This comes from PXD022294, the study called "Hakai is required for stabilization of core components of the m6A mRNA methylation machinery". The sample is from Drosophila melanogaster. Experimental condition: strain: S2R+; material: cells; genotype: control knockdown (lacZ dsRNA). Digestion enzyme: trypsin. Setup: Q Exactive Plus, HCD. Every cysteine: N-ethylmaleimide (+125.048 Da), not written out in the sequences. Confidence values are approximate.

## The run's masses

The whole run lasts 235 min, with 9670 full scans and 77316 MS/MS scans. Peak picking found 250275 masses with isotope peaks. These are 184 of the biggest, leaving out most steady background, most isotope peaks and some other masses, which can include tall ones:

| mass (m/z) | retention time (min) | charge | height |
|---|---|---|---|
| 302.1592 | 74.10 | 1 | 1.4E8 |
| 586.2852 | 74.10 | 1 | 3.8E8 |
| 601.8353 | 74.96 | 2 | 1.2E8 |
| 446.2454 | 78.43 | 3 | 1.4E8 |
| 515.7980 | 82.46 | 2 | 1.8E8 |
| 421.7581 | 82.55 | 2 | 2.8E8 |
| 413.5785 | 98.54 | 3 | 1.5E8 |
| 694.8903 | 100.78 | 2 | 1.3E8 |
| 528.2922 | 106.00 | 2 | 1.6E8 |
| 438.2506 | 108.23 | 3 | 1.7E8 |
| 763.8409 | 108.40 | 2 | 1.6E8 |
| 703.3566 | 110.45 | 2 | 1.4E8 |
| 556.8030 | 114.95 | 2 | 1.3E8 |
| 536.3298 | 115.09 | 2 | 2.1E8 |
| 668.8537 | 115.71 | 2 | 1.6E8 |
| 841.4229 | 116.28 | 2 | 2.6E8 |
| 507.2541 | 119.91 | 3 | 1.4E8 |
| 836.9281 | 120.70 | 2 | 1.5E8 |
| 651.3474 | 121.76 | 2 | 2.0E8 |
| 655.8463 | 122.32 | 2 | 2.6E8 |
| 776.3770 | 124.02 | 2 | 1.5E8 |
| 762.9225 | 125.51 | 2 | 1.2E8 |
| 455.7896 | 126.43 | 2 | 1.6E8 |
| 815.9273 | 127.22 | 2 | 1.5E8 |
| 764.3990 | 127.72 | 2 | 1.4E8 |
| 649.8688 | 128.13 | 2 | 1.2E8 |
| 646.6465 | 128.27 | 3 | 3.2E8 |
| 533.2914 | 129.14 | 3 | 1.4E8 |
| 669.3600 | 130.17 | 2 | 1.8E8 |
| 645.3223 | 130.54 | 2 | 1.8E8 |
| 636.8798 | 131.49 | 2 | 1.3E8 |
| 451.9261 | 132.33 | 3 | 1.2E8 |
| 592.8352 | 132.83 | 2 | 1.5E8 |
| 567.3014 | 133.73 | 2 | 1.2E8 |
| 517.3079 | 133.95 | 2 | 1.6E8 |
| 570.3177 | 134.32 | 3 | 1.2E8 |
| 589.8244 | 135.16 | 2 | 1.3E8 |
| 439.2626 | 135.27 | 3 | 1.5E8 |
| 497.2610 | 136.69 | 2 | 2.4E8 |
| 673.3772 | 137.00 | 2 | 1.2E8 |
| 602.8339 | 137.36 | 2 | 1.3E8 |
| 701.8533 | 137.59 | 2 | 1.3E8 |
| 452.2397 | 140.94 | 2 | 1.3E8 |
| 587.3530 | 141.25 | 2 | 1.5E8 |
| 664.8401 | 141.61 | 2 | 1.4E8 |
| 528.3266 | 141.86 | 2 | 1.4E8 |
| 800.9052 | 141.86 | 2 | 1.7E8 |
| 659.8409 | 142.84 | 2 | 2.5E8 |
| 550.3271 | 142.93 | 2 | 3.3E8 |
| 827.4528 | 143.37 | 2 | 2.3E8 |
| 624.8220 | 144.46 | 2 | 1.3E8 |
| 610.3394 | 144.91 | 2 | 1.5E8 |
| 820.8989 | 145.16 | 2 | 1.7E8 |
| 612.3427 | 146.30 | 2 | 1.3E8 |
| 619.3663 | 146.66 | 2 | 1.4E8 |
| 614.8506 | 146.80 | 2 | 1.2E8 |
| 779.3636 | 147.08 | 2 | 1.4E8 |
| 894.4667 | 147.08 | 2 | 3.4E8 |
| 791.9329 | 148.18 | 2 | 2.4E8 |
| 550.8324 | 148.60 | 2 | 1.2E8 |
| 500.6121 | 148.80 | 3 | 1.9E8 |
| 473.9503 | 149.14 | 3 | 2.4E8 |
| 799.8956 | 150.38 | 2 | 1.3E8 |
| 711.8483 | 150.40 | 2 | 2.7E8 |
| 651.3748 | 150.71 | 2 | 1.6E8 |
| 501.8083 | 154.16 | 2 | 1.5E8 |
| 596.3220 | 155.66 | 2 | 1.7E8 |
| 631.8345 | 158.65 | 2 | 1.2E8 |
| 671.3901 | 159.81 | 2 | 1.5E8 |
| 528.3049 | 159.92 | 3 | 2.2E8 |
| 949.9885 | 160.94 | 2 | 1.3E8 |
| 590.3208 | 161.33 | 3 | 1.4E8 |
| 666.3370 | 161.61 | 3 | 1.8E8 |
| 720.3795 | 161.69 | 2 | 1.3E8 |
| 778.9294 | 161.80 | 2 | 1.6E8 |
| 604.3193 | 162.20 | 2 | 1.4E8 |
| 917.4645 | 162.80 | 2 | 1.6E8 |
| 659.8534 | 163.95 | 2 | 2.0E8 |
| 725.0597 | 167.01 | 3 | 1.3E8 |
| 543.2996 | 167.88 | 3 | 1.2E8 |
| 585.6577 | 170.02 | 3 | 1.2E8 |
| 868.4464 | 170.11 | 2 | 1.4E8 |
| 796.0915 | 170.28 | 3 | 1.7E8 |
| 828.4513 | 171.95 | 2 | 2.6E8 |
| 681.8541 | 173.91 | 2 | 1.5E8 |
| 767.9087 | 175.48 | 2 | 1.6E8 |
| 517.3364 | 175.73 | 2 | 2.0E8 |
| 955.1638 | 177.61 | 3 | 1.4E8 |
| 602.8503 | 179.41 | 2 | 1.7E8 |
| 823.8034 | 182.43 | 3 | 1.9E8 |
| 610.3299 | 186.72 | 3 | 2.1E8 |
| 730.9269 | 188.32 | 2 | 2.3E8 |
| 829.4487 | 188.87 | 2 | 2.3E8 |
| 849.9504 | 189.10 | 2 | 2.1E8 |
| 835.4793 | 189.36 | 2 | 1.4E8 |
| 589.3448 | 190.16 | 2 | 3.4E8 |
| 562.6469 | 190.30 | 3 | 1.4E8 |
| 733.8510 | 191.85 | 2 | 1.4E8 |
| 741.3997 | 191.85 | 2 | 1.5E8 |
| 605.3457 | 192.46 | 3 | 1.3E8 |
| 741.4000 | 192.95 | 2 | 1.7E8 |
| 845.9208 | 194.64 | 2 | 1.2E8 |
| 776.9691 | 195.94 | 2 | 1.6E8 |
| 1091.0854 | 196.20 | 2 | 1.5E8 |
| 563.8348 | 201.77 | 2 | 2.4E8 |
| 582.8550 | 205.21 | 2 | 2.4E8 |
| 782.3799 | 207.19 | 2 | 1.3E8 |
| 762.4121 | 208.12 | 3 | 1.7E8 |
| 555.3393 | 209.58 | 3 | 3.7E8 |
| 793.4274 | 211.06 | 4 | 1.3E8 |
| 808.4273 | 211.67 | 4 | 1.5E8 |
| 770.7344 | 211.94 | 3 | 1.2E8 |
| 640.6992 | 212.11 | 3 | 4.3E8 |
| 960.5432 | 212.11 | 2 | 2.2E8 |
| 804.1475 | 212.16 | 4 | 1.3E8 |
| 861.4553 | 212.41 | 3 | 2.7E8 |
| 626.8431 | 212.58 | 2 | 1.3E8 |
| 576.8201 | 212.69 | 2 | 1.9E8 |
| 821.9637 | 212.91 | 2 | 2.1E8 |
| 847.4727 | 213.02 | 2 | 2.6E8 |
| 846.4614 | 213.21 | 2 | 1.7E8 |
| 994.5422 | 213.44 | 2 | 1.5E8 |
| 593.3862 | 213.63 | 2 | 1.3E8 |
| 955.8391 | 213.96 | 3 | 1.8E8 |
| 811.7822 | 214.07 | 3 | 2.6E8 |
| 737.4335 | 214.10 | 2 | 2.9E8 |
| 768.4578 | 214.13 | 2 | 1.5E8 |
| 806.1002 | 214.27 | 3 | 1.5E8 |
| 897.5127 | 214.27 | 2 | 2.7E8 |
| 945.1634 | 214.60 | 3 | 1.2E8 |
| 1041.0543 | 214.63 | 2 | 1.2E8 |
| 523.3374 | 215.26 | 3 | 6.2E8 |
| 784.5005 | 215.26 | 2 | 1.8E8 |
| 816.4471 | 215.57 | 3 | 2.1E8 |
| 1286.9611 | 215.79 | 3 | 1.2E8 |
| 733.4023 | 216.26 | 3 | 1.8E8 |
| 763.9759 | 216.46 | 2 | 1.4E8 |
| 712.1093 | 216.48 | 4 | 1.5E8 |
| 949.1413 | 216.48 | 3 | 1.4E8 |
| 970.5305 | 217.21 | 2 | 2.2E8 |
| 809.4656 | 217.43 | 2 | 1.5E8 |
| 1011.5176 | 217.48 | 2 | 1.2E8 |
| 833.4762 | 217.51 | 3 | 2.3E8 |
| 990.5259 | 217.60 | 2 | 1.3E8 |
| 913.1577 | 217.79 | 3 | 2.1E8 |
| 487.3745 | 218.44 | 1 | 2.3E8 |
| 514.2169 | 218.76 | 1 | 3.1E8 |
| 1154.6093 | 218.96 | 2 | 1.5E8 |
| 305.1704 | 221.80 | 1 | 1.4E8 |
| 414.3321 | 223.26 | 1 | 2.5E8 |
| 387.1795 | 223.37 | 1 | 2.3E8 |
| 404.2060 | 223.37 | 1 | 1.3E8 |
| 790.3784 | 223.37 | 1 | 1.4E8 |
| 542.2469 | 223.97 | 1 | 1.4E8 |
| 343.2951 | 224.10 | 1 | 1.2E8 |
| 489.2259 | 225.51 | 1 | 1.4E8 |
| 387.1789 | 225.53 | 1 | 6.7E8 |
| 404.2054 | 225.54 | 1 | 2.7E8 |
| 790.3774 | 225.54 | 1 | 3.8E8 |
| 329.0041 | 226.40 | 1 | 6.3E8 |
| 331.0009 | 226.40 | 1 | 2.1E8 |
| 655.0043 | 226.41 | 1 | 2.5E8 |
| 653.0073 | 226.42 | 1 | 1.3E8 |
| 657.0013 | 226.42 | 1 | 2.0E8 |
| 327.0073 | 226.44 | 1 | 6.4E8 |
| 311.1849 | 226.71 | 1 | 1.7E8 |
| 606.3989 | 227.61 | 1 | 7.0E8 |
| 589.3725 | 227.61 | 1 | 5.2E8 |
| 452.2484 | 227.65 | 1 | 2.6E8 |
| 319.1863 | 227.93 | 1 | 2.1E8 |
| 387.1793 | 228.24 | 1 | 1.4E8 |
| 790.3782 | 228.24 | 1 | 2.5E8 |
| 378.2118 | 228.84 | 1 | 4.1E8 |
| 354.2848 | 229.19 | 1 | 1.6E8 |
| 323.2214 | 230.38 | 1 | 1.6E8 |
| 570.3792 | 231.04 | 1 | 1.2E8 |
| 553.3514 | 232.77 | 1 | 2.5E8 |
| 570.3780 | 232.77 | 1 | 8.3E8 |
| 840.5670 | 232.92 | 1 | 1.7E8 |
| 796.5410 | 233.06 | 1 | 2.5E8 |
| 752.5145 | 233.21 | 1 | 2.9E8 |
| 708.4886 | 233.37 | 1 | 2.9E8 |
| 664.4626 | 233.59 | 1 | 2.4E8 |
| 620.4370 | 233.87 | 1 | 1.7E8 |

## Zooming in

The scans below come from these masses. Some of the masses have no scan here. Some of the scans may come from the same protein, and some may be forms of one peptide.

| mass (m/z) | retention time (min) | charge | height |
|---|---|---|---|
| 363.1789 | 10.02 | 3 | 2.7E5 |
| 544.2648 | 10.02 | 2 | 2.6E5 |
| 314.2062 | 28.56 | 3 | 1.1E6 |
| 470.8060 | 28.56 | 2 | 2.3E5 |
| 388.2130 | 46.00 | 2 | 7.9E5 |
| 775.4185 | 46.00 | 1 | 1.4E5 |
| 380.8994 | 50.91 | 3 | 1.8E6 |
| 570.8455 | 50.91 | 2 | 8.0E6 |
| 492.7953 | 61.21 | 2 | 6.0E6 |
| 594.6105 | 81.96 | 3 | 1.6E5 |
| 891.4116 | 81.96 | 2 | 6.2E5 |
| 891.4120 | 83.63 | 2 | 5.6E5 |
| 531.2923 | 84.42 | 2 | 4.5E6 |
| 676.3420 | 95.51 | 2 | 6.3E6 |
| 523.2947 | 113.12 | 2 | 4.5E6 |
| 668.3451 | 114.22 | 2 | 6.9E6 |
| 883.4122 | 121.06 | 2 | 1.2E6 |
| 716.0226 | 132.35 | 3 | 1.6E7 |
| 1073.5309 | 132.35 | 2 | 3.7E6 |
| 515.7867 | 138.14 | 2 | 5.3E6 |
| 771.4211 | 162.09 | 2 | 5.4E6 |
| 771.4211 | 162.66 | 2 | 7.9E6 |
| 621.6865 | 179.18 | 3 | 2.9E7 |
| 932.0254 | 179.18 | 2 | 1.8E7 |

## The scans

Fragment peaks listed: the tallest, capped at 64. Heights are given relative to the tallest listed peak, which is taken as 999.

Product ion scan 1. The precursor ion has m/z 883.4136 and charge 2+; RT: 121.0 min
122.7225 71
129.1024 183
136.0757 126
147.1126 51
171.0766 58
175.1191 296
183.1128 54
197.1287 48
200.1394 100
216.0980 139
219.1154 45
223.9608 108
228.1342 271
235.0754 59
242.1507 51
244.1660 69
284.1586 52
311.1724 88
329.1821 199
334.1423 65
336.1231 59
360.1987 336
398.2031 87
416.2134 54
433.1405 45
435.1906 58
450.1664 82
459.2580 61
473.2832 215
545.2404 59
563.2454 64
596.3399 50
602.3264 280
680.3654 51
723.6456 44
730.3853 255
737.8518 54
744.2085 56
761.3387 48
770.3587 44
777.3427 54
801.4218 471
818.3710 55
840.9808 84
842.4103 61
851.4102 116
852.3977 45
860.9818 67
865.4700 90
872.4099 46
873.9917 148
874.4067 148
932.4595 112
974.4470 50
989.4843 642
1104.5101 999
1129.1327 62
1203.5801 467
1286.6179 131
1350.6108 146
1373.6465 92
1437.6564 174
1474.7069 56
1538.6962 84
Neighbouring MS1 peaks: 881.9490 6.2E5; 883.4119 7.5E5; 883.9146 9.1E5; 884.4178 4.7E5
Assigned peaks:
y1 +R 175.12
y3 +NA 360.20
y4 +I 473.28
y5 +E 602.33
y6 +Q 730.39
y7 +A 801.42
y8 +M 932.46
y9 +G 989.48
y10 +D 1104.51
y11 +V 1203.58
y12 +M[Oxidation] 1350.61
y13 +S 1437.66
y14 +T 1538.70
b2 +IN 228.13
b3 +T 329.18
b4 +S 416.21
b5 +M[Oxidation] 563.25
b7 +VD 777.34
y12-CH4SO 1286.62
y13-CH4SO 1373.65
y14-NH3^2+ 761.34
b3-H2O 311.17
b4-H2O 398.20
b5-H2O 545.24
a2 200.14
prec-CH4SO^2+ 851.41
prec-H2O^2+ 874.41
internal-NT 216.10
internal-SM[Oxidation] 235.08
internal-SM[Oxidation]V 334.14
internal-TSM[Oxidation] 336.12
internal-TSM[Oxidation]V 435.19
internal-NTSM[Oxidation] 450.17
Shortlist:
#1 INTSM[Oxidation]VDGMAQEINAR - 99%

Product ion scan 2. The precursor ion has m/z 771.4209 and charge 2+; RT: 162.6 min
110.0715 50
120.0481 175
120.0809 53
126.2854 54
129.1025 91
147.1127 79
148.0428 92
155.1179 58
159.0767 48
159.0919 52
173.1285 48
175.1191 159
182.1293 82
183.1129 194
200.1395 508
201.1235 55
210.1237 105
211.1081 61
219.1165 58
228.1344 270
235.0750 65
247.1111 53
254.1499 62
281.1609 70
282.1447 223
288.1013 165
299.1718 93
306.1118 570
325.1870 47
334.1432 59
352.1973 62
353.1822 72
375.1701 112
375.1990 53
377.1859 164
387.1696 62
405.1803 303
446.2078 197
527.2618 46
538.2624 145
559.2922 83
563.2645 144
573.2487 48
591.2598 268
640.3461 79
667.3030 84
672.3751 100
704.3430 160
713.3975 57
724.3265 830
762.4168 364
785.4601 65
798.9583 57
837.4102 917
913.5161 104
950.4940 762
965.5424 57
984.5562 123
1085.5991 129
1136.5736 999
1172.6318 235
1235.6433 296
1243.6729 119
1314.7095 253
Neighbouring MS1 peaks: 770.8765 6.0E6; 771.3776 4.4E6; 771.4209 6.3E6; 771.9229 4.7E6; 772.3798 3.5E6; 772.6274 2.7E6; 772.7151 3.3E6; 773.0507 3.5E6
Assigned peaks:
y1 +K 147.11
y2 +C 375.17
y3 +A 446.21
y4 +I 559.29
y5 +L 672.38
y6 +L 785.46
y7 +Q 913.52
y8 +A 984.56
y9 +T 1085.60
y10 +S 1172.63
y11 +A 1243.67
y12 +A 1314.71
b2 +QV 228.13
b3 +A 299.17
y1-H2O 129.10
b2-H2O 210.12
b2-NH3 211.11
b3-H2O 281.16
b3-NH3 282.14
b4-H2O 352.20
b4-NH3 353.18
b10-H2O 965.54
a2 200.14
prec-H2O^2+ 762.42
Shortlist:
#1 QVAASTAQLLIACK - 99%
Likely interfering peptide: ASM[Oxidation]VWIIGEYAER [z=2] - b2 159.08, y1 175.12, b3 306.11, y3 375.20, b4 405.18, y4 538.26, b5 591.26, y5 667.30, b6 704.34, y6 724.33, y7 837.41, y8 950.49, y9 1136.57, y10 1235.64

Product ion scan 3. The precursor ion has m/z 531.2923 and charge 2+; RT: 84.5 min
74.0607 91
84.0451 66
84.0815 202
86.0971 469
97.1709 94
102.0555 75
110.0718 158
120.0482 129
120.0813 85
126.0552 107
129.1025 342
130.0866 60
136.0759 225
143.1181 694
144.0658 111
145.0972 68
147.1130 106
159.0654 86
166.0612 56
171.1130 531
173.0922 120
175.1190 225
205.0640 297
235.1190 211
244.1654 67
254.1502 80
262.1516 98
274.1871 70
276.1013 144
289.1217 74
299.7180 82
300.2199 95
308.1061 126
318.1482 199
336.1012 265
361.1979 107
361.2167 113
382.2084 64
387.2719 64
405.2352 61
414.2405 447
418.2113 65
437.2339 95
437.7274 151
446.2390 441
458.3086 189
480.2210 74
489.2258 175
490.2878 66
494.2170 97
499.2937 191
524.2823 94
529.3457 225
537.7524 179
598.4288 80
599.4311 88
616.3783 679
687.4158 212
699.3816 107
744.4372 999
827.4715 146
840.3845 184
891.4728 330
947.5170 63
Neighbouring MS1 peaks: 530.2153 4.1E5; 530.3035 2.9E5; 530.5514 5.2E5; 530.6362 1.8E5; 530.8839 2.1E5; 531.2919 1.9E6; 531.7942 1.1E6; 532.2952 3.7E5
Assigned peaks:
y1 +R 175.12
y2 +V 274.19
y3 +L 387.27
y4 +A 458.31
y5 +A 529.35
y6 +S 616.38
y7 +A 687.42
y8 +G 744.44
y9 +M[Oxidation] 891.47
y9^2+ 446.24
b2 +GI 171.11
b3 +M[Oxidation] 318.15
y9-CH4SO 827.47
y9-CH4SO^2+ 414.24
y9-H2O^2+ 437.23
y9-NH3^2+ 437.73
b3-CH4SO 254.15
b5-CH4SO 382.21
a2 143.12
prec-CH4SO^2+ 499.29
internal-M[Oxidation]G 205.06
internal-M[Oxidation]GA 276.10
immonium L/I 86.10
Shortlist:
#1 GIM[Oxidation]GASAALVR - 99%

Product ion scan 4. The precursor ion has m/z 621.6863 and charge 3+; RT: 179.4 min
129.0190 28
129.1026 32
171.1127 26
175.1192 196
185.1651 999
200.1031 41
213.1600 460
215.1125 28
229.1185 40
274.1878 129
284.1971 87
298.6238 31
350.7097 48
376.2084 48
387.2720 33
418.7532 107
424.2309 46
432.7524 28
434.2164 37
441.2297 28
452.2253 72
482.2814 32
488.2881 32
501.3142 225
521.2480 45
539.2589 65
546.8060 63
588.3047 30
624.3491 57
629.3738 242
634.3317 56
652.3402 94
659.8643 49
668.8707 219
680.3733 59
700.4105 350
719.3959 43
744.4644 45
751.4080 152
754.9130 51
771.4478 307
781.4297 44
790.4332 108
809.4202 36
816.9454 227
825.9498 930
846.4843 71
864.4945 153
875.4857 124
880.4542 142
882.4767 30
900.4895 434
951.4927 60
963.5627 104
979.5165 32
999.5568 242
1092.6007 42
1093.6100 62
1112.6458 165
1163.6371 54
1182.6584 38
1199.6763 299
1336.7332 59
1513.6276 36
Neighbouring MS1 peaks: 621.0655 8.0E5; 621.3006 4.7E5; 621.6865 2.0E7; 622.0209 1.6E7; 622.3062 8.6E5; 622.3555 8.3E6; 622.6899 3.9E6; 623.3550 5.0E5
Assigned peaks:
y1 +R 175.12
y2 +V 274.19
y3 +L 387.27
y4 +N 501.31
y5 +Q 629.37
y6 +A 700.41
y6^2+ 350.71
y7 +A 771.45
y8 +E 900.49
y9 +V 999.56
y10 +L 1112.65
y11 +S 1199.68
y12 +H 1336.73
y12^2+ 668.87
y13^2+ +T 719.40
y14^2+ +A 754.91
y15^2+ +A 790.43
y16^2+ +A 825.95
y17^2+ +V 875.49
b2 +LV 213.16
b3 +A 284.20
b8 751.41
b8^2+ 376.21
b9 +L 864.49
b9^2+ 432.75
b10 +V 963.56
b10^2+ 482.28
b11 +E 1092.60
b11^2+ 546.81
b12 +A 1163.64
y8-H2O 882.48
y11-NH3 1182.66
y12-H2O^2+ 659.86
y15-H2O^2+ 781.43
y16-H2O^2+ 816.95
b9-H2O 846.48
a2 185.17
internal-VA 171.11
internal-AQ 200.10
internal-VE 229.12
Shortlist:
#1 LVAAATHSLVEAAQNLVR - 99%

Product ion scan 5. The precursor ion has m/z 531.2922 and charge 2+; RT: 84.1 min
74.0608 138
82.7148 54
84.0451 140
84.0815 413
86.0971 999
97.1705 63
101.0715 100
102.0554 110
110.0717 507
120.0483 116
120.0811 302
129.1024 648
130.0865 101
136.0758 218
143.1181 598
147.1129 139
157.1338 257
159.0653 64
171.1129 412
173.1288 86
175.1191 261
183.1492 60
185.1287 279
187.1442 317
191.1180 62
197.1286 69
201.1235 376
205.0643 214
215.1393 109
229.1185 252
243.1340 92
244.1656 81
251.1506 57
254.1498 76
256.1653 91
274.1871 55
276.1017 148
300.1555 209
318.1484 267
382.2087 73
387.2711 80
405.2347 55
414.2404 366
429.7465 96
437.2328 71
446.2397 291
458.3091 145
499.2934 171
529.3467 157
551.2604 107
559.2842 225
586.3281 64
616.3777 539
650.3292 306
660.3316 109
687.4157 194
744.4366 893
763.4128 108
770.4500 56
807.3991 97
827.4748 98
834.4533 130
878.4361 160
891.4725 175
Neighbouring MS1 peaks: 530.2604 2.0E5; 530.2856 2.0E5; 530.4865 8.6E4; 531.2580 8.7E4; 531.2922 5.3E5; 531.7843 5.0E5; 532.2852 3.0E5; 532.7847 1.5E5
Same precursor as scan 3 and at about the same time. The peaks in common include that scan's y3, y4, y5, y6, y7, y8, y9 and y9^2+.
Assigned peaks:
y1 +R 175.12
y2 +V 274.19
y3 +L 387.27
y4 +A 458.31
y5 +A 529.35
y6 +S 616.38
y7 +A 687.42
y8 +G 744.44
y9 +M[Oxidation] 891.47
y9^2+ 446.24
b2 +GI 171.11
b3 +M[Oxidation] 318.15
y9-CH4SO 827.47
y9-CH4SO^2+ 414.24
y9-H2O^2+ 437.23
b3-CH4SO 254.15
b5-CH4SO 382.21
a2 143.12
prec-CH4SO^2+ 499.29
internal-AAL 256.17
internal-M[Oxidation]GA 276.10
immonium L/I 86.10
Shortlist:
#1 GIM[Oxidation]GASAALVR - 99%

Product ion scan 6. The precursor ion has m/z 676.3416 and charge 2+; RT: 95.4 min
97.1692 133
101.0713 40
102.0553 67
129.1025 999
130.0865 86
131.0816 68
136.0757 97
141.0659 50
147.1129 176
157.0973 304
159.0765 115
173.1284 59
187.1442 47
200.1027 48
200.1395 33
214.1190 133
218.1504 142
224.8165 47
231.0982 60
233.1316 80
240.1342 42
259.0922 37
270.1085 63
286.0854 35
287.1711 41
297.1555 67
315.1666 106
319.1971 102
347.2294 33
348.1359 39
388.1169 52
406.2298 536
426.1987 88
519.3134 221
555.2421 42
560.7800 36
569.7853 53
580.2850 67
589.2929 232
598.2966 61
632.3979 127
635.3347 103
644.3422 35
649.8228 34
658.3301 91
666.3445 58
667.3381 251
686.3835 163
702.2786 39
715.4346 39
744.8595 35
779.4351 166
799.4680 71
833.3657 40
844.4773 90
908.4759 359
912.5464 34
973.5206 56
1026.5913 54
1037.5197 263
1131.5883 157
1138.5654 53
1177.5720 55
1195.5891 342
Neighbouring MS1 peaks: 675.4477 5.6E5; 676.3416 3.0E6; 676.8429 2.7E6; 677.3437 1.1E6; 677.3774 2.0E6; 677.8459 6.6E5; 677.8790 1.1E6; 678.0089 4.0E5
Assigned peaks:
y1 +K 147.11
y2 +A 218.15
y3 +T 319.20
y4 +S 406.23
y5 +I 519.31
y6 +L 632.40
y7 +M[Oxidation] 779.44
y8 +E 908.48
y9 +E 1037.52
y10 +T 1138.57
y10^2+ 569.79
y11 +G 1195.59
y11^2+ 598.30
b2 +GV 157.10
b3 +G 214.12
b4 +T 315.17
b8 833.37
y1-NH3 130.09
y2-H2O 200.14
y7-CH4SO 715.43
y8-CH4SO 844.48
y9-CH4SO 973.52
y10-H2O^2+ 560.78
y11-CH4SO 1131.59
y11-H2O 1177.57
y11-H2O^2+ 589.29
b4-H2O 297.16
b5-H2O 426.20
b6-H2O 555.24
b7-H2O 702.28
a2 129.10
a4 287.17
prec-CH4SO^2+ 644.34
prec-H2O^2+ 667.34
internal-GT-CO 131.08
internal-GT-H2O 141.07
internal-GT 159.08
internal-TE 231.10
internal-EE 259.09
immonium E 102.06
Shortlist:
#1 GVGTEEM[Oxidation]LISTAK - 99%

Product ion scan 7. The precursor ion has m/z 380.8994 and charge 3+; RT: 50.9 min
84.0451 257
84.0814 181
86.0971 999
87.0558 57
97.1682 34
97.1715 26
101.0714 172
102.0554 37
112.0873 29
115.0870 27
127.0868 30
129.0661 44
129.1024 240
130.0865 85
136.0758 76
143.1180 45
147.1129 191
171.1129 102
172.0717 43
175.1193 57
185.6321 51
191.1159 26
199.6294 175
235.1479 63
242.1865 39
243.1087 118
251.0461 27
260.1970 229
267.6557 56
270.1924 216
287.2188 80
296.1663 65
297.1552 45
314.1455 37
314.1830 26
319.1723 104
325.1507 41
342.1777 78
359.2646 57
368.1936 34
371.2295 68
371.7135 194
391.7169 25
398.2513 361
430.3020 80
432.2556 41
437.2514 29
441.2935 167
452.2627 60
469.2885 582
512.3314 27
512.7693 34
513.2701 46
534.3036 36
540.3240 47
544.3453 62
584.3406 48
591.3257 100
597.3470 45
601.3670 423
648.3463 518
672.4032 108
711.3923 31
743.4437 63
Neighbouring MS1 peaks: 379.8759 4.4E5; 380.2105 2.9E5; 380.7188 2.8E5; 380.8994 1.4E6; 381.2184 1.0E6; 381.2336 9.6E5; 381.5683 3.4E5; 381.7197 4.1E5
Assigned peaks:
y1 +K 147.11
y2 +I 260.20
y3 +V 359.26
y4 +A 430.30
y5 +N 544.35
y6 +G 601.37
y7 +A 672.40
y8 +A 743.44
b2 +RL 270.19
b3 +Q 398.25
b3^2+ 199.63
b4 +A 469.29
b4^2+ 235.15
b5 +A 540.32
b6 +G 597.35
b7 +N 711.39
b8^2+ +A 391.72
y1-H2O 129.10
y1-NH3 130.09
y2-H2O 242.19
y6-NH3 584.34
b2-NH3^2+ 127.09
b3-NH3^2+ 191.12
b4-NH3 452.26
a4 441.29
a5 512.33
internal-AG 129.07
internal-GN 172.07
internal-AGN 243.11
internal-AAGN 314.15
internal-GNAV 342.18
immonium Q-NH3 84.05
immonium K-NH3 84.08
immonium L/I 86.10
immonium N 87.06
immonium Q 101.07
immonium R-NH3 112.09
Shortlist:
#1 RLQAAGNAVIK - 99%
Likely interfering peptide: IGGPVYR [z=2] - b2 171.11, y1 175.12, y3 437.25, y4 534.30, y5 591.33, y6 648.35

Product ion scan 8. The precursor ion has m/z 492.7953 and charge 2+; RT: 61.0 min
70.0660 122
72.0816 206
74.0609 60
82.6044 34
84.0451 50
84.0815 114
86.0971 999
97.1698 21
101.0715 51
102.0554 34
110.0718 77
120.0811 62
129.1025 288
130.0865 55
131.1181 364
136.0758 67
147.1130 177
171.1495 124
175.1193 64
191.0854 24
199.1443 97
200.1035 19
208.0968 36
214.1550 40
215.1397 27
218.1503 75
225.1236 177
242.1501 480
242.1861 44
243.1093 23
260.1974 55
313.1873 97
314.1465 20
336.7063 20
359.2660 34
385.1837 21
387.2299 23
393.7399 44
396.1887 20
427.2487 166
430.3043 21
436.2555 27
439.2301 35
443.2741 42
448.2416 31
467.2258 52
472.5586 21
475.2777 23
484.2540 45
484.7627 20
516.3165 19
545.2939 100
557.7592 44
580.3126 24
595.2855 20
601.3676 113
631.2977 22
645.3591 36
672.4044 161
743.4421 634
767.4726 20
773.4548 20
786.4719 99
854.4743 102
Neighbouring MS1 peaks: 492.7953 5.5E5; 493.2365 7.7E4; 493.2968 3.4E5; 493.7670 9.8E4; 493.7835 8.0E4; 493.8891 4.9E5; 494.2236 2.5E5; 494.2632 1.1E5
Compared with scan 7, the neutral mass is about 156.10 Da lighter. Recurring here: that scan's y1, y2, y3, y4, y6, y7 and y8. Moved by the same mass: scan 7's b3 to 242.15 (b2 here), b4 to 313.19 (b3 here).
Assigned peaks:
y1 +K 147.11
y2 +I 260.20
y3 +V 359.27
y4 +A 430.30
y6 +GN 601.37
y7 +A 672.40
y7^2+ 336.71
y8 +A 743.44
y9^2+ +Q 436.26
b2 +LQ 242.15
b3 +A 313.19
y1-H2O 129.10
y1-NH3 130.09
y2-H2O 242.19
y9-NH3 854.47
b2-NH3 225.12
a2 214.16
internal-QA 200.10
internal-AGN 243.11
internal-AAGN 314.15
immonium V 72.08
immonium Q-NH3 84.05
immonium K-NH3 84.08
immonium L/I 86.10
immonium Q 101.07
Shortlist:
#1 LQAAGNAVIK - 99%

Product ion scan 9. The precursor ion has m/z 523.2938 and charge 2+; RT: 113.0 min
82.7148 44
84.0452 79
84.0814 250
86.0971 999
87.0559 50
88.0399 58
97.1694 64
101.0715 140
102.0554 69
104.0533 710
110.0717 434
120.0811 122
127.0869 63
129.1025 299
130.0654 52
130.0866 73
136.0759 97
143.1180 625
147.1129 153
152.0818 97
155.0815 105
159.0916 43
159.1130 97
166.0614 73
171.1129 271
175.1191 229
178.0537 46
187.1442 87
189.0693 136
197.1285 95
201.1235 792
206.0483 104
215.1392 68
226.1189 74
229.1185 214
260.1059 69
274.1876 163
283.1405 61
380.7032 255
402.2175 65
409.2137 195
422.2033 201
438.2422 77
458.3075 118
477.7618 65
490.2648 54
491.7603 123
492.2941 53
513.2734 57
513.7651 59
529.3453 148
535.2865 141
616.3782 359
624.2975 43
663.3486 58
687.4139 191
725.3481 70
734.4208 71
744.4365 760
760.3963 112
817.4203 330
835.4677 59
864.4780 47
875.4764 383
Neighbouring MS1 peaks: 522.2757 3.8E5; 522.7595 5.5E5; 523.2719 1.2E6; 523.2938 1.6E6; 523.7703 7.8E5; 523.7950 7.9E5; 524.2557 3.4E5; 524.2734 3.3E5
Relative to scan 5, this peptide measures about 16.00 Da lighter. Shared peaks include scan 5's b2, y1, y2, y4, y5, y6, y7 and y8. Shifted by that mass, divided by the ion's charge: scan 5's y9 to 875.48, y9^2+ to 438.24.
Assigned peaks:
y1 +R 175.12
y2 +V 274.19
y4 +AL 458.31
y5 +A 529.35
y6 +S 616.38
y7 +A 687.41
y8 +G 744.44
y9 +M 875.48
y9^2+ 438.24
b2 +GI 171.11
a2 143.12
internal-MG 189.07
internal-MGA 260.11
immonium L/I 86.10
immonium M 104.05
Shortlist:
#1 GIMGASAALVR - 99%

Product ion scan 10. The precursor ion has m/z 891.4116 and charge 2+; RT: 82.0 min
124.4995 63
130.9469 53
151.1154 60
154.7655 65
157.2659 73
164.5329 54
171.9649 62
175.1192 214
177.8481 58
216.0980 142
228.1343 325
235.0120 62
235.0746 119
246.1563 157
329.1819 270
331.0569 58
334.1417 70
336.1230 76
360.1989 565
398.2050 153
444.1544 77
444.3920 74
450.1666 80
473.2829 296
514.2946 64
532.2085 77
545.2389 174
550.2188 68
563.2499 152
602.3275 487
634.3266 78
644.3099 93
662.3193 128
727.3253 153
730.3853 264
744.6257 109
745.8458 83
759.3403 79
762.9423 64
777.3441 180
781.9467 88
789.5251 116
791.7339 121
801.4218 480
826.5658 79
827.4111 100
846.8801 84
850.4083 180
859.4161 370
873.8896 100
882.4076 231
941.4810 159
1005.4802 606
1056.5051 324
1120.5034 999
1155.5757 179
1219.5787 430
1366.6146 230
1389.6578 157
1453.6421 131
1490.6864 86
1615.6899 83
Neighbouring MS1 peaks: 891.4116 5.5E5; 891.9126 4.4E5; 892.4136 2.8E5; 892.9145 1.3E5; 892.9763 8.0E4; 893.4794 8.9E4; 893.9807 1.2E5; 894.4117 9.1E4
Against scan 1, this peptide measures about 16.00 Da heavier. Shared peaks include that scan's b5, b7, y1, y3, y4, y5, y6 and y7. Moved by the same mass: scan 1's y9 to 1005.48, y10 to 1120.50, y11 to 1219.58, y12 to 1366.61, y13 to 1453.64.
Assigned peaks:
y1 +R 175.12
y2 +A 246.16
y3 +N 360.20
y4 +I 473.28
y5 +E 602.33
y6 +Q 730.39
y7 +A 801.42
y9 +GM[Oxidation] 1005.48
y10 +D 1120.50
y11 +V 1219.58
y12 +M[Oxidation] 1366.61
y13 +S 1453.64
y13^2+ 727.33
b2 +IN 228.13
b3 +T 329.18
b5 +SM[Oxidation] 563.25
b6 +V 662.32
b7 +D 777.34
y9-CH4SO 941.48
y10-CH4SO 1056.51
y11-CH4SO 1155.58
y14-CH4SO 1490.69
b4-H2O 398.21
b5-H2O 545.24
b6-H2O 644.31
b7-H2O 759.34
a6 634.33
prec-CH4SO^2+ 859.42
prec-H2O^2+ 882.41
internal-NT 216.10
internal-SM[Oxidation] 235.07
internal-SM[Oxidation]V 334.14
internal-TSM[Oxidation] 336.12
internal-NTSM[Oxidation] 450.17
Shortlist:
#1 INTSM[Oxidation]VDGM[Oxidation]AQEINAR - 99%

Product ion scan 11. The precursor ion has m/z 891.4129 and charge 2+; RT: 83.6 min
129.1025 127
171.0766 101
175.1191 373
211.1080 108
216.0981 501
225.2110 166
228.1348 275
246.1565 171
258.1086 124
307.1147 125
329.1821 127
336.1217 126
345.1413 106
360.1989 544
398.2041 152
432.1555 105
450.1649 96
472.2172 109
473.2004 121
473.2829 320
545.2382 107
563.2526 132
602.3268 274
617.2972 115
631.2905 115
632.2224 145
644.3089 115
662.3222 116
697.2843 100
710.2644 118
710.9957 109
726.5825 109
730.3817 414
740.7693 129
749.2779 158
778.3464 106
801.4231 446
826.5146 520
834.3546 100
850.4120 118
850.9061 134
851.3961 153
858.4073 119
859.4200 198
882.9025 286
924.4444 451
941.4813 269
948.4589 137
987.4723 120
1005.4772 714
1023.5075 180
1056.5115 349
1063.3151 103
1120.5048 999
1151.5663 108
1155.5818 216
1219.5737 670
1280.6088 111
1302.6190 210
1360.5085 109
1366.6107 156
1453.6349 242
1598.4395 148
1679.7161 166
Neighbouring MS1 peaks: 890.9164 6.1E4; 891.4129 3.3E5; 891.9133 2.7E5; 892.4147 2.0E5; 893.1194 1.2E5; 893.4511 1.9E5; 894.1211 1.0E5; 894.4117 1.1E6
The same precursor as scan 10, but 2 min later. Shared peaks include scan 10's y5, y6, y7, y9, y10, y11, y12 and y13.
Assigned peaks:
y1 +R 175.12
y2 +A 246.16
y3 +N 360.20
y4 +I 473.28
y5 +E 602.33
y6 +Q 730.38
y7 +A 801.42
y8 +M[Oxidation] 948.46
y9 +G 1005.48
y10 +D 1120.50
y11 +V 1219.57
y12 +M[Oxidation] 1366.61
y13 +S 1453.63
b2 +IN 228.13
b3 +T 329.18
b5 +SM[Oxidation] 563.25
b6 +V 662.32
y9-CH4SO 941.48
y9-H2O 987.47
y10-CH4SO 1056.51
y11-CH4SO 1155.58
y12-CH4SO 1302.62
b2-NH3 211.11
b4-H2O 398.20
b5-H2O 545.24
b6-H2O 644.31
prec-NH3^2+ 882.90
internal-NT 216.10
internal-QE 258.11
internal-TSM[Oxidation] 336.12
internal-NTSM[Oxidation] 450.16
Shortlist:
#1 INTSM[Oxidation]VDGM[Oxidation]AQEINAR - 99%

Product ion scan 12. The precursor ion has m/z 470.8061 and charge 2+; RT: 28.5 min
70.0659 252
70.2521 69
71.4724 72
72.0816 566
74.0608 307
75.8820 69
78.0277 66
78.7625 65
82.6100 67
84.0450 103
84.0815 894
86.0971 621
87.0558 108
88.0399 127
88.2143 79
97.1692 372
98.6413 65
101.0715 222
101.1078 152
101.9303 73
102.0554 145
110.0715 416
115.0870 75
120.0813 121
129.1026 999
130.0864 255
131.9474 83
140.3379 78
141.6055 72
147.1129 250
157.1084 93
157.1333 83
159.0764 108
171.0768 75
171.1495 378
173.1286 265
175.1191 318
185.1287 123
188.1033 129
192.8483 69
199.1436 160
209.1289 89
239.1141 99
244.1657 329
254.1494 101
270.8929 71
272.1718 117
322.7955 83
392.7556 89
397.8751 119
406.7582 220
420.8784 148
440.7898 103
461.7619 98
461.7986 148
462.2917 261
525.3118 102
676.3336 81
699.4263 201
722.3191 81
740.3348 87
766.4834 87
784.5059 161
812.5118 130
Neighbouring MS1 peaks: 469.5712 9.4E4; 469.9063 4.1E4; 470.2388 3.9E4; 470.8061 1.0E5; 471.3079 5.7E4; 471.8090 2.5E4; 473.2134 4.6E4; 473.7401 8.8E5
Assigned peaks:
y1 +R 175.12
y2 +P 272.17
y6 699.43
y7 +L 812.51
y7^2+ 406.76
y1-H2O 157.11
a1 101.11
prec-H2O^2+ 461.80
prec-NH3^2+ 462.29
immonium P 70.07
immonium K-NH3 84.08
immonium L/I 86.10
Shortlist:
#1 KLASLRPR - 90%

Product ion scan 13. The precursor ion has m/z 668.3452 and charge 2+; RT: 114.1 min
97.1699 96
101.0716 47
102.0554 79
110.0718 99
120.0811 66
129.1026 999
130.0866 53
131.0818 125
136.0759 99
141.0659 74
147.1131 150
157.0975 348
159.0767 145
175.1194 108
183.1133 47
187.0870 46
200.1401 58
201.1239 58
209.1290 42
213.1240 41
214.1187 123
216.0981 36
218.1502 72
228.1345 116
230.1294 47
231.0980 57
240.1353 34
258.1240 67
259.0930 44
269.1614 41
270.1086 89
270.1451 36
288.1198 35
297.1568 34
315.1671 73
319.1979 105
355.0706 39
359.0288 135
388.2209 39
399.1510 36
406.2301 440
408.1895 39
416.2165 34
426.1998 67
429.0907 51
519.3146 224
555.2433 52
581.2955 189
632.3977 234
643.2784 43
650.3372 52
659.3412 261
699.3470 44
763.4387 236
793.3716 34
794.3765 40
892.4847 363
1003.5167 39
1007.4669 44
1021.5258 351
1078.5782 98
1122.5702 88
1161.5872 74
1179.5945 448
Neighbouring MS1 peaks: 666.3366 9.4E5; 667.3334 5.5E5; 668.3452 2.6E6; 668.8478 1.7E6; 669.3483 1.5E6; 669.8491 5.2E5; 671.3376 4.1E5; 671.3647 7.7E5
Against scan 6, the neutral mass is about 15.99 Da lighter. The peaks in common include that scan's b3, b4, y1, y2, y3, y4, y5 and y6. Shifted by that mass: scan 6's y7 to 763.44, y8 to 892.48, y9 to 1021.53, y10 to 1122.57, y11 to 1179.59.
Assigned peaks:
y1 +K 147.11
y2 +A 218.15
y3 +T 319.20
y4 +S 406.23
y5 +I 519.31
y6 +L 632.40
y7 +M 763.44
y8 +E 892.48
y9 +E 1021.53
y10 +T 1122.57
y11 +G 1179.59
b2 +GV 157.10
b3 +G 214.12
b4 +T 315.17
y1-NH3 130.09
y2-H2O 200.14
y2-NH3 201.12
y4-H2O 388.22
y9-H2O 1003.52
y11-H2O 1161.59
y11-H2O^2+ 581.30
b4-H2O 297.16
b5-H2O 426.20
b6-H2O 555.24
a2 129.10
prec-H2O^2+ 659.34
internal-GT-CO 131.08
internal-GT-H2O 141.07
internal-GT 159.08
internal-TE 231.10
internal-EE 259.09
internal-GTE-H2O 270.11
internal-GTE 288.12
immonium E 102.06
Shortlist:
#1 GVGTEEMLISTAK - 99%

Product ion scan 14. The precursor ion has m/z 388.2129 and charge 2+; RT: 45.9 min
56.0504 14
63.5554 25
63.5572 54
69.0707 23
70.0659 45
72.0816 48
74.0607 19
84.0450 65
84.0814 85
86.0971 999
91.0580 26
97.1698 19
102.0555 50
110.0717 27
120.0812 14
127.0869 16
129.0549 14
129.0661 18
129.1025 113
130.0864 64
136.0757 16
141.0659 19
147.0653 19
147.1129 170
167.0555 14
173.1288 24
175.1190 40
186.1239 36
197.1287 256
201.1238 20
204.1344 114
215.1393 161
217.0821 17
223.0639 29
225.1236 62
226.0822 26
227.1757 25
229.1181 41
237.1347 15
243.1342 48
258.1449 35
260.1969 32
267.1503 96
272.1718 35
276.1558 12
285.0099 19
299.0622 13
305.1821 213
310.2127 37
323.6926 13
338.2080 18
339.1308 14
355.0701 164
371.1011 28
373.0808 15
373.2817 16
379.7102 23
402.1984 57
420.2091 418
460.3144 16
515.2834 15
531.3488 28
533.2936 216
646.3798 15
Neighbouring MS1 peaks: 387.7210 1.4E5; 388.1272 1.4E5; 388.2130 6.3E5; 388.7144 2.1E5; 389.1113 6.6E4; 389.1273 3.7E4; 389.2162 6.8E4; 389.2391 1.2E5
Assigned peaks:
y1 +K 147.11
y2 +G 204.13
y3 +T 305.18
y4 +D 420.21
y5 +I 533.29
y5^2+ 267.15
y6 +L 646.38
y6^2+ 323.69
b2 +EL 243.13
y1-H2O 129.10
y1-NH3 130.09
y2-H2O 186.12
y4-H2O 402.20
y5-H2O 515.28
y5-H2O^2+ 258.14
b2-H2O 225.12
b3-H2O 338.21
a1 102.06
a2 215.14
internal-ID-CO 201.12
internal-DT 217.08
internal-LI 227.18
internal-ID 229.12
immonium T 74.06
immonium E-H2O 84.05
immonium K-NH3 84.08
immonium L/I 86.10
Shortlist:
#1 ELIDTGK - 99%

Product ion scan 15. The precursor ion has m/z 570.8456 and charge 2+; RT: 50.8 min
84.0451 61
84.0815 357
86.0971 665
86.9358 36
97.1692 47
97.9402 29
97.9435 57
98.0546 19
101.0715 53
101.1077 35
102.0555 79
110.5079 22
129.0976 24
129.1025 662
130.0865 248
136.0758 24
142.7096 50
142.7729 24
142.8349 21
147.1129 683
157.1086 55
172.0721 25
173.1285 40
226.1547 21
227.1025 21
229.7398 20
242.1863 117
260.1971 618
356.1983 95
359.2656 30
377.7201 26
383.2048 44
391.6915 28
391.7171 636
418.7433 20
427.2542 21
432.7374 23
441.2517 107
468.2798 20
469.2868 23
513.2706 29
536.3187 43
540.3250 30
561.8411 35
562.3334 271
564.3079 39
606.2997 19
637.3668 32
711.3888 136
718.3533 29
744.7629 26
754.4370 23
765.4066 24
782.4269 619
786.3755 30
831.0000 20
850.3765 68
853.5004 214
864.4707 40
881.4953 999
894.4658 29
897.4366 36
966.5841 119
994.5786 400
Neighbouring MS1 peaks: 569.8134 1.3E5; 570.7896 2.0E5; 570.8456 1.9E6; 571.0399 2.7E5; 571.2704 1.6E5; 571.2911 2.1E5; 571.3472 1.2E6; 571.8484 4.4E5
The same neutral mass as scan 7, in a different charge state and at about the same time. Recurring here: that scan's b4, b5, b7, b8^2+, y1, y2 and y3.
Assigned peaks:
y1 +K 147.11
y2 +I 260.20
y3 +V 359.27
b4 469.29
b5 +A 540.33
b7 +GN 711.39
b7^2+ 356.20
b8 +A 782.43
b8^2+ 391.72
b9 +V 881.50
b9^2+ 441.25
b10 +I 994.58
y1-H2O 129.10
y1-NH3 130.09
y2-H2O 242.19
b8-NH3 765.41
b8-NH3^2+ 383.20
b9-NH3 864.47
b9-NH3^2+ 432.74
a8 754.44
a9 853.50
a10 966.58
prec-H2O^2+ 561.84
prec-NH3^2+ 562.33
internal-GN 172.07
immonium Q-NH3 84.05
immonium K-NH3 84.08
immonium L/I 86.10
immonium Q 101.07
immonium K 101.11
Shortlist:
#1 RLQAAGNAVIK - 99%
Likely interfering peptide: KPEIKTEENSTEEQTFNKK [z=4] - b2 226.15, b4 468.28, y4 536.32, y5 637.37, y7 894.47

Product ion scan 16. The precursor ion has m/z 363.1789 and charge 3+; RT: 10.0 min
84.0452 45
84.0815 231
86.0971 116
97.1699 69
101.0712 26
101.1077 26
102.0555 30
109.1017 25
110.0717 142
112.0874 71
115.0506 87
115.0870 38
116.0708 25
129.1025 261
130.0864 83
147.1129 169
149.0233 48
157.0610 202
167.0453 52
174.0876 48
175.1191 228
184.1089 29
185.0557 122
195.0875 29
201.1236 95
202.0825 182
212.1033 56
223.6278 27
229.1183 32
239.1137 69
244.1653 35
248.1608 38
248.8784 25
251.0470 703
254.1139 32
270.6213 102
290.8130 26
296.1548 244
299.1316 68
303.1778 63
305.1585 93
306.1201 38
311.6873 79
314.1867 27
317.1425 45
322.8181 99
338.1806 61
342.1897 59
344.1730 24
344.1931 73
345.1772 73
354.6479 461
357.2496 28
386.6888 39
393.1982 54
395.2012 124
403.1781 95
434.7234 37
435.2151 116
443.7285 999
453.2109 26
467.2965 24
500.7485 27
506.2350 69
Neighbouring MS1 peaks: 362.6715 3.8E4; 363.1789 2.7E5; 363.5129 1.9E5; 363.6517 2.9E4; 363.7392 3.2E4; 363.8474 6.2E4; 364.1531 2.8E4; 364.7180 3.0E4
Assigned peaks:
y1 +R 175.12
y6^2+ 338.18
y7^2+ +N 395.20
y8^2+ +P 443.73
y8^3+ 296.15
y9^2+ +N 500.75
b2 +SN 202.08
b3 +P 299.13
y7-NH3^2+ 386.69
y8-H2O^2+ 434.72
y8-NH3^2+ 435.22
b2-NH3 185.06
a2 174.09
immonium E-H2O 84.05
immonium E 102.06
immonium R-NH3 112.09
Shortlist:
#1 SNPNSEAGRR - 98%

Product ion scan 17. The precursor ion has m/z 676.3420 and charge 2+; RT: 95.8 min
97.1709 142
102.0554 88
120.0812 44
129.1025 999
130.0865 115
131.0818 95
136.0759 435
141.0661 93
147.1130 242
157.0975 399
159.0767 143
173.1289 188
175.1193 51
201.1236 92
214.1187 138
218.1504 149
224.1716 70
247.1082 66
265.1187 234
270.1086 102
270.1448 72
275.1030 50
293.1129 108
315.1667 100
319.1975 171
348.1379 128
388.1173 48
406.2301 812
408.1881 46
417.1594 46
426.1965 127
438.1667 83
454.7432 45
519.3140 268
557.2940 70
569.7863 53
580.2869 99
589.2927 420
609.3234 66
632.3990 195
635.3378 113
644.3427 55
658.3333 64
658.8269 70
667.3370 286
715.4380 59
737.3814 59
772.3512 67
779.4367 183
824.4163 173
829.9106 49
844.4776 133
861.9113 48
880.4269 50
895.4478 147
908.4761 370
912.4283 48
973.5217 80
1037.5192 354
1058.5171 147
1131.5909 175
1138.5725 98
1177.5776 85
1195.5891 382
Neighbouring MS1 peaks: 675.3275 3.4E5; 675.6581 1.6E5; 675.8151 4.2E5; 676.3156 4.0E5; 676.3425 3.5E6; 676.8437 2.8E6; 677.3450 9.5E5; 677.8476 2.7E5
Same precursor as scan 6 and at about the same time. Shared peaks include scan 6's y5, y6, y7, y8, y9, y10, y10^2+ and y11.
Assigned peaks:
y1 +K 147.11
y2 +A 218.15
y3 +T 319.20
y4 +S 406.23
y5 +I 519.31
y6 +L 632.40
y7 +M[Oxidation] 779.44
y8 +E 908.48
y8^2+ 454.74
y9 +E 1037.52
y10 +T 1138.57
y10^2+ 569.79
y11 +G 1195.59
b2 +GV 157.10
b3 +G 214.12
b4 +T 315.17
y1-NH3 130.09
y2-NH3 201.12
y7-CH4SO 715.44
y8-CH4SO 844.48
y9-CH4SO 973.52
y11-CH4SO 1131.59
y11-H2O 1177.58
y11-H2O^2+ 589.29
b5-H2O 426.20
a2 129.10
prec-CH4SO^2+ 644.34
prec-H2O^2+ 667.34
internal-GT-CO 131.08
internal-GT-H2O 141.07
internal-GT 159.08
internal-GTEE 417.16
immonium E 102.06
Shortlist:
#1 GVGTEEM[Oxidation]LISTAK - 99%

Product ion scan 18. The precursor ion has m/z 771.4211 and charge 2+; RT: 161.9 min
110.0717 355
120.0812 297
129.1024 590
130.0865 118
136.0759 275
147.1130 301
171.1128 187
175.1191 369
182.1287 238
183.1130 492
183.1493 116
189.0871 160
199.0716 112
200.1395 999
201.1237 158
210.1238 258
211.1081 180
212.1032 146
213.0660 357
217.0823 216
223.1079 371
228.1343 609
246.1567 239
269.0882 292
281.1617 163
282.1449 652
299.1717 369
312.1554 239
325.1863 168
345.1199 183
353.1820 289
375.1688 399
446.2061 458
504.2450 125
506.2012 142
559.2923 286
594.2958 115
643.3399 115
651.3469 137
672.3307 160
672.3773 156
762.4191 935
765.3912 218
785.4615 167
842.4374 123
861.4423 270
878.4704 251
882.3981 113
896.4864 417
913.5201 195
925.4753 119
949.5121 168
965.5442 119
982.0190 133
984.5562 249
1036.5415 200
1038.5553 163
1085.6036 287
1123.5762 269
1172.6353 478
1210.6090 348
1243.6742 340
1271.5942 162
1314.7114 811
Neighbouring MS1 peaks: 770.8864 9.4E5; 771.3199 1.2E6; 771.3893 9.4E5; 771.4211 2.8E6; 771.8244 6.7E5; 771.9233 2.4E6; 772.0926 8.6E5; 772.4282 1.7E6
Same precursor as scan 2. Shared peaks include scan 2's y5, y6, y7, y8, y9, y10, y11 and y12.
Assigned peaks:
y1 +K 147.11
y2 +C 375.17
y3 +A 446.21
y4 +I 559.29
y5 +L 672.38
y6 +L 785.46
y7 +Q 913.52
y8 +A 984.56
y9 +T 1085.60
y10 +S 1172.64
y11 +A 1243.67
y12 +A 1314.71
b2 +QV 228.13
b3 +A 299.17
y1-H2O 129.10
y1-NH3 130.09
y7-NH3 896.49
b2-H2O 210.12
b2-NH3 211.11
b3-H2O 281.16
b3-NH3 282.14
b4-NH3 353.18
b10-H2O 965.54
a2 200.14
prec-H2O^2+ 762.42
internal-VA 171.11
internal-ST 189.09
Shortlist:
#1 QVAASTAQLLIACK - 99%

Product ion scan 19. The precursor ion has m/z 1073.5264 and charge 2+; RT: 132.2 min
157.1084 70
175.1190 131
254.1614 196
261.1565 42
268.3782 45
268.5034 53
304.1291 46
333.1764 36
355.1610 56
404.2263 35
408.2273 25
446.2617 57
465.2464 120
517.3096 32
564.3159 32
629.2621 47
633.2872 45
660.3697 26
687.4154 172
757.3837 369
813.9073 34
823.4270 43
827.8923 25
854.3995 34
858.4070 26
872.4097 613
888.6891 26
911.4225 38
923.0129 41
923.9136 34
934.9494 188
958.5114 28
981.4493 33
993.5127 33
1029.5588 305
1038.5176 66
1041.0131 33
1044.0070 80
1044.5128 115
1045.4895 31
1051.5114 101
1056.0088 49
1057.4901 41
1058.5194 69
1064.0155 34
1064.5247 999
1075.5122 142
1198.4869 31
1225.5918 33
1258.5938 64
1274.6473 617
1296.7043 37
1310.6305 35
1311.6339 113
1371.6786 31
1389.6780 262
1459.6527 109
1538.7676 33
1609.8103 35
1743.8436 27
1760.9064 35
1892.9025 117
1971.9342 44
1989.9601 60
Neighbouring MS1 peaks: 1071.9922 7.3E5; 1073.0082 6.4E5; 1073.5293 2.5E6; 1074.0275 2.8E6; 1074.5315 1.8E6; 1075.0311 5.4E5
Assigned peaks:
y1 +R 175.12
y4 +SAA 404.23
y5 +I 517.31
y7 +GL 687.42
y12 1274.65
y13 +D 1389.68
y18 1892.90
y19 +P 1989.96
b2 +RP 254.16
b7 757.38
b8 +D 872.41
b10 +GQ 1057.49
b13 +WSE 1459.65
b19 1971.93
y1-H2O 157.11
y13-H2O 1371.68
b8-H2O 854.40
b9-H2O 911.42
prec-H2O^2+ 1064.52
Shortlist:
#1 RPLTSSDDGQWSEGLISAAR - 90%

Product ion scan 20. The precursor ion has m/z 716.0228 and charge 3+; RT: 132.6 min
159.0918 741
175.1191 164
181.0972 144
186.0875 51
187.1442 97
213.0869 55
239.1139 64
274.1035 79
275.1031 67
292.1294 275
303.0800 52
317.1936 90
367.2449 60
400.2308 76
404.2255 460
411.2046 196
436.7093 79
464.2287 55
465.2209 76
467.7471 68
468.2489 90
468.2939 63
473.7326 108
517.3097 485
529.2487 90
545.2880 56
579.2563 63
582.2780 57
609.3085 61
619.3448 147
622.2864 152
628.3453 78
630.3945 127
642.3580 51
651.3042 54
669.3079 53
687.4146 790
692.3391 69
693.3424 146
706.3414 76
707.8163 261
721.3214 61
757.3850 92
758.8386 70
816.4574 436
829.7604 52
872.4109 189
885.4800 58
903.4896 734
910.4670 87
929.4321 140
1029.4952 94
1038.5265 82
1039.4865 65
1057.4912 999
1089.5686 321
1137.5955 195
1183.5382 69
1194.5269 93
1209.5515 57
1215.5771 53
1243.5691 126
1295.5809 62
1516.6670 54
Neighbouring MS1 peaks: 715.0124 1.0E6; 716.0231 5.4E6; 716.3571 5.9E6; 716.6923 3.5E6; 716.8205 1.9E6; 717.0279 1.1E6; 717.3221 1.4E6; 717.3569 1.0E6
Same neutral mass as scan 19, at another charge and at about the same time. Shared peaks include that scan's b7, b8, b10, y1, y4, y5 and y7.
Assigned peaks:
y1 +R 175.12
y3 +AA 317.19
y4 +S 404.23
y5 +I 517.31
y6 +L 630.39
y7 +G 687.41
y8 +E 816.46
y9 +S 903.49
y10 +W 1089.57
y10^2+ 545.29
b3 +RPL 367.24
b4 +T 468.29
b6 +SS 642.36
b7 +D 757.39
b8 +D 872.41
b8^2+ 436.71
b9 +G 929.43
b9^2+ 465.22
b10 +Q 1057.49
b10^2+ 529.25
b11 +W 1243.57
b11^2+ 622.29
b14 +SEG 1516.67
b14^2+ 758.84
y9-H2O 885.48
b10-H2O 1039.49
b13-H2O^2+ 721.32
a10 1029.50
a11 1215.58
internal-GQ 186.09
internal-SEG 274.10
immonium W 159.09
Shortlist:
#1 RPLTSSDDGQWSEGLISAAR - 99%

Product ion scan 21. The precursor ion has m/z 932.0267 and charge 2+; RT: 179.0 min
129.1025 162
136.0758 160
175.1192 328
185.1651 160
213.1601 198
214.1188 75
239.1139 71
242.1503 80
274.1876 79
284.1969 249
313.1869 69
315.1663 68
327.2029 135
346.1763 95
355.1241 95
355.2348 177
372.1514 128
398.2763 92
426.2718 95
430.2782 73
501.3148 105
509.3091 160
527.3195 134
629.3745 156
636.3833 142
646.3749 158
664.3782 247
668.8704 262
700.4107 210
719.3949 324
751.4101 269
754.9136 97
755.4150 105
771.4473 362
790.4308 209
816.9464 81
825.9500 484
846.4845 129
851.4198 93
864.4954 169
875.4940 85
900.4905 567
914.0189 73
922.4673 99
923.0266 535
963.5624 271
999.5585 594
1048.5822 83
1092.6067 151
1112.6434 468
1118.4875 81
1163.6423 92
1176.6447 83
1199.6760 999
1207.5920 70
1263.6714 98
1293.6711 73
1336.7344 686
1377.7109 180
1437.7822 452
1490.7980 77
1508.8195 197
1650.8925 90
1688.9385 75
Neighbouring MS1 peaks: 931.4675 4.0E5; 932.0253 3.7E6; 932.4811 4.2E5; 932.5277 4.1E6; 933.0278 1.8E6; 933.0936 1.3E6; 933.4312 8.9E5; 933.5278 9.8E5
The same neutral mass as scan 4, at another charge and at about the same time. The peaks in common include scan 4's y10, y11, y12, y12^2+, y13^2+, y14^2+, y15^2+ and y16^2+.
Assigned peaks:
y1 +R 175.12
y2 +V 274.19
y4 +NL 501.31
y5 +Q 629.37
y6 +A 700.41
y7 +A 771.45
y8 +E 900.49
y9 +V 999.56
y10 +L 1112.64
y11 +S 1199.68
y12 +H 1336.73
y12^2+ 668.87
y13 +T 1437.78
y13^2+ 719.39
y14 +A 1508.82
y14^2+ 754.91
y15^2+ +A 790.43
y16 +A 1650.89
y16^2+ 825.95
b2 +LV 213.16
b3 +A 284.20
b4 +A 355.23
b5 +A 426.27
b6 +T 527.32
b7 +H 664.38
b8 +S 751.41
b9 +L 864.50
b10 +V 963.56
b11 +E 1092.61
b12 +A 1163.64
b17 1688.94
y14-H2O 1490.80
y16-H2O^2+ 816.95
b6-H2O 509.31
b9-H2O 846.48
a2 185.17
a5 398.28
a7 636.38
prec-H2O^2+ 923.03
internal-AAA 214.12
internal-TH 239.11
internal-VAA 242.15
internal-VAAA 313.19
internal-AAAT 315.17
internal-NLV 327.20
y14^2+ isotope 755.42
Shortlist:
#1 LVAAATHSLVEAAQNLVR - 99%

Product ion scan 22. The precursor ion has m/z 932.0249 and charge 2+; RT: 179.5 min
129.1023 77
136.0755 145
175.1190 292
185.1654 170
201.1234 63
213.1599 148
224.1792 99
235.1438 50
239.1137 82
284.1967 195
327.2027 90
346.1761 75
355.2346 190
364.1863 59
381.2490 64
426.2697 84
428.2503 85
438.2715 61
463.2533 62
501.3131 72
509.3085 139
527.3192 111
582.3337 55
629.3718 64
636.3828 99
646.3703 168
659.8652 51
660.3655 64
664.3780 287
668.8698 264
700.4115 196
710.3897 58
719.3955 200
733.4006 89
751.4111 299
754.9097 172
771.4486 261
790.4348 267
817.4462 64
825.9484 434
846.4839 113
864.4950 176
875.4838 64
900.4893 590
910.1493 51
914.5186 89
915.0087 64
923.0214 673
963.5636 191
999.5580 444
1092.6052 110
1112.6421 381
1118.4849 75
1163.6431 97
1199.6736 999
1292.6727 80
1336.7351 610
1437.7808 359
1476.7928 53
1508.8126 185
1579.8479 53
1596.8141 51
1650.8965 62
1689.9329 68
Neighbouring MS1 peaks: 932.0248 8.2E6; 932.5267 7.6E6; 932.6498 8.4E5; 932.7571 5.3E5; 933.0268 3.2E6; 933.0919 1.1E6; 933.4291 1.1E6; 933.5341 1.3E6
Same neutral mass as scan 4, at another charge and at about the same time. Shared peaks include that scan's y11, y12, y12^2+, y13^2+, y14^2+, y15^2+, y16^2+ and y17^2+.
Assigned peaks:
y1 +R 175.12
y4 +NLV 501.31
y5 +Q 629.37
y6 +A 700.41
y7 +A 771.45
y8 +E 900.49
y9 +V 999.56
y10 +L 1112.64
y11 +S 1199.67
y12 +H 1336.74
y12^2+ 668.87
y13 +T 1437.78
y13^2+ 719.40
y14 +A 1508.81
y14^2+ 754.91
y15 +A 1579.85
y15^2+ 790.43
y16 +A 1650.90
y16^2+ 825.95
y17^2+ +V 875.48
b2 +LV 213.16
b3 +A 284.20
b4 +A 355.23
b5 +A 426.27
b6 +T 527.32
b7 +H 664.38
b8 +S 751.41
b9 +L 864.50
b10 +V 963.56
b11 +E 1092.61
b12 +A 1163.64
b15 +AQN 1476.79
y12-H2O^2+ 659.87
y13-H2O^2+ 710.39
b6-H2O 509.31
b7-H2O 646.37
b8-H2O 733.40
b9-H2O 846.48
a2 185.17
a7 636.38
prec-H2O^2+ 923.02
internal-SL 201.12
internal-TH 239.11
internal-NLV 327.20
y12-H2O^2+ isotope 660.37
Shortlist:
#1 LVAAATHSLVEAAQNLVR - 99%

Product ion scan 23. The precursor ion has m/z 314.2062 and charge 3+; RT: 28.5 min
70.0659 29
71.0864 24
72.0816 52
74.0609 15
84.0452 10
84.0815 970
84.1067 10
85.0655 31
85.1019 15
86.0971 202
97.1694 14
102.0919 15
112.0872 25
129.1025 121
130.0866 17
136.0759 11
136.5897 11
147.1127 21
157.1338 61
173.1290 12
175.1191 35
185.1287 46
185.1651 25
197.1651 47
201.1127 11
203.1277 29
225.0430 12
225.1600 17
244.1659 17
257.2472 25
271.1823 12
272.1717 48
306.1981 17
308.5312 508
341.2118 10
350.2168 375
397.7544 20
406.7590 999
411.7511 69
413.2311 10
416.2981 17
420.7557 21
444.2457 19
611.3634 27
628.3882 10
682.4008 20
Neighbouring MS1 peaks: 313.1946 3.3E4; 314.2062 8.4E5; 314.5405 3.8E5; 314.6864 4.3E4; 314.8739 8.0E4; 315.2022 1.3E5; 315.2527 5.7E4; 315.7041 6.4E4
The same neutral mass as scan 12, at another charge and at about the same time. The peaks in common include scan 12's y1, y2 and y7^2+.
Assigned peaks:
y1 +R 175.12
y2 +P 272.17
y2^2+ 136.59
y4^2+ +LR 271.18
y5 +S 628.39
y6^2+ +A 350.22
y7^2+ +L 406.76
y5-NH3 611.36
y6-NH3 682.40
y6-H2O^2+ 341.21
y7-H2O^2+ 397.75
b2-NH3 225.16
prec-NH3^3+ 308.53
internal-LA-CO 157.13
internal-LA 185.13
immonium P 70.07
immonium K-NH3 84.08
immonium L/I 86.10
immonium R-NH3 112.09
Shortlist:
#1 KLASLRPR - 99%

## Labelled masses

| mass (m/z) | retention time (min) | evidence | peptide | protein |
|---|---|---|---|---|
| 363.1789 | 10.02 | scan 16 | SNPNSEAGRR | rhea |
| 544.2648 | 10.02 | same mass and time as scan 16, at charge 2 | SNPNSEAGRR | rhea |
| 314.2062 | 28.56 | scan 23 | KLASLRPR | rhea |
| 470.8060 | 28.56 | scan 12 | KLASLRPR | rhea |
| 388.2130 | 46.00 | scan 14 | ELIDTGK | rhea |
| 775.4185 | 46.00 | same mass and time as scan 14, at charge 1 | ELIDTGK | rhea |
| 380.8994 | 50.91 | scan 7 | RLQAAGNAVIK | rhea |
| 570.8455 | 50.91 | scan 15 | RLQAAGNAVIK | rhea |
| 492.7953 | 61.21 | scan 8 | LQAAGNAVIK | rhea |
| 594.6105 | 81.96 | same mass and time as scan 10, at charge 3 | INTSM[Oxidation]VDGM[Oxidation]AQEINAR | rhea |
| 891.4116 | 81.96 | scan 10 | INTSM[Oxidation]VDGM[Oxidation]AQEINAR | rhea |
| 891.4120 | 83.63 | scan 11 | INTSM[Oxidation]VDGM[Oxidation]AQEINAR | rhea |
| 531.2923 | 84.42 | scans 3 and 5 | GIM[Oxidation]GASAALVR | rhea |
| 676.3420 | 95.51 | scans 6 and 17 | GVGTEEM[Oxidation]LISTAK | rhea |
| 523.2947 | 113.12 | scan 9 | GIMGASAALVR | rhea |
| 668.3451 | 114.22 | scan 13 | GVGTEEMLISTAK | rhea |
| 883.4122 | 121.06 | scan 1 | INTSM[Oxidation]VDGMAQEINAR | rhea |
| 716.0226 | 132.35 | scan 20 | RPLTSSDDGQWSEGLISAAR | rhea |
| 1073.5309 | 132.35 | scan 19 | RPLTSSDDGQWSEGLISAAR | rhea |
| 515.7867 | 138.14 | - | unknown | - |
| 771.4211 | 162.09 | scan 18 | QVAASTAQLLIACK | rhea |
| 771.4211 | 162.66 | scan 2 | QVAASTAQLLIACK | rhea |
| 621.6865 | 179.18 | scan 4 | LVAAATHSLVEAAQNLVR | rhea |
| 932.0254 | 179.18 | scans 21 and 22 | LVAAATHSLVEAAQNLVR | rhea |

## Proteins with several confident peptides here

- Scans 1, 2, 3, 4, 5, 6, 7, 8, 9, 10, 11, 12, 13, 14, 15, 16, 17, 18, 19, 20, 21, 22 and 23: 11 peptides of Rhea, isoform B (rhea, Q9VSL8). These scans cover residues 2326-2333, 2358-2368, 2376-2382, 2386-2450, 2453-2472 and 2495-2510 of its 2836 residues.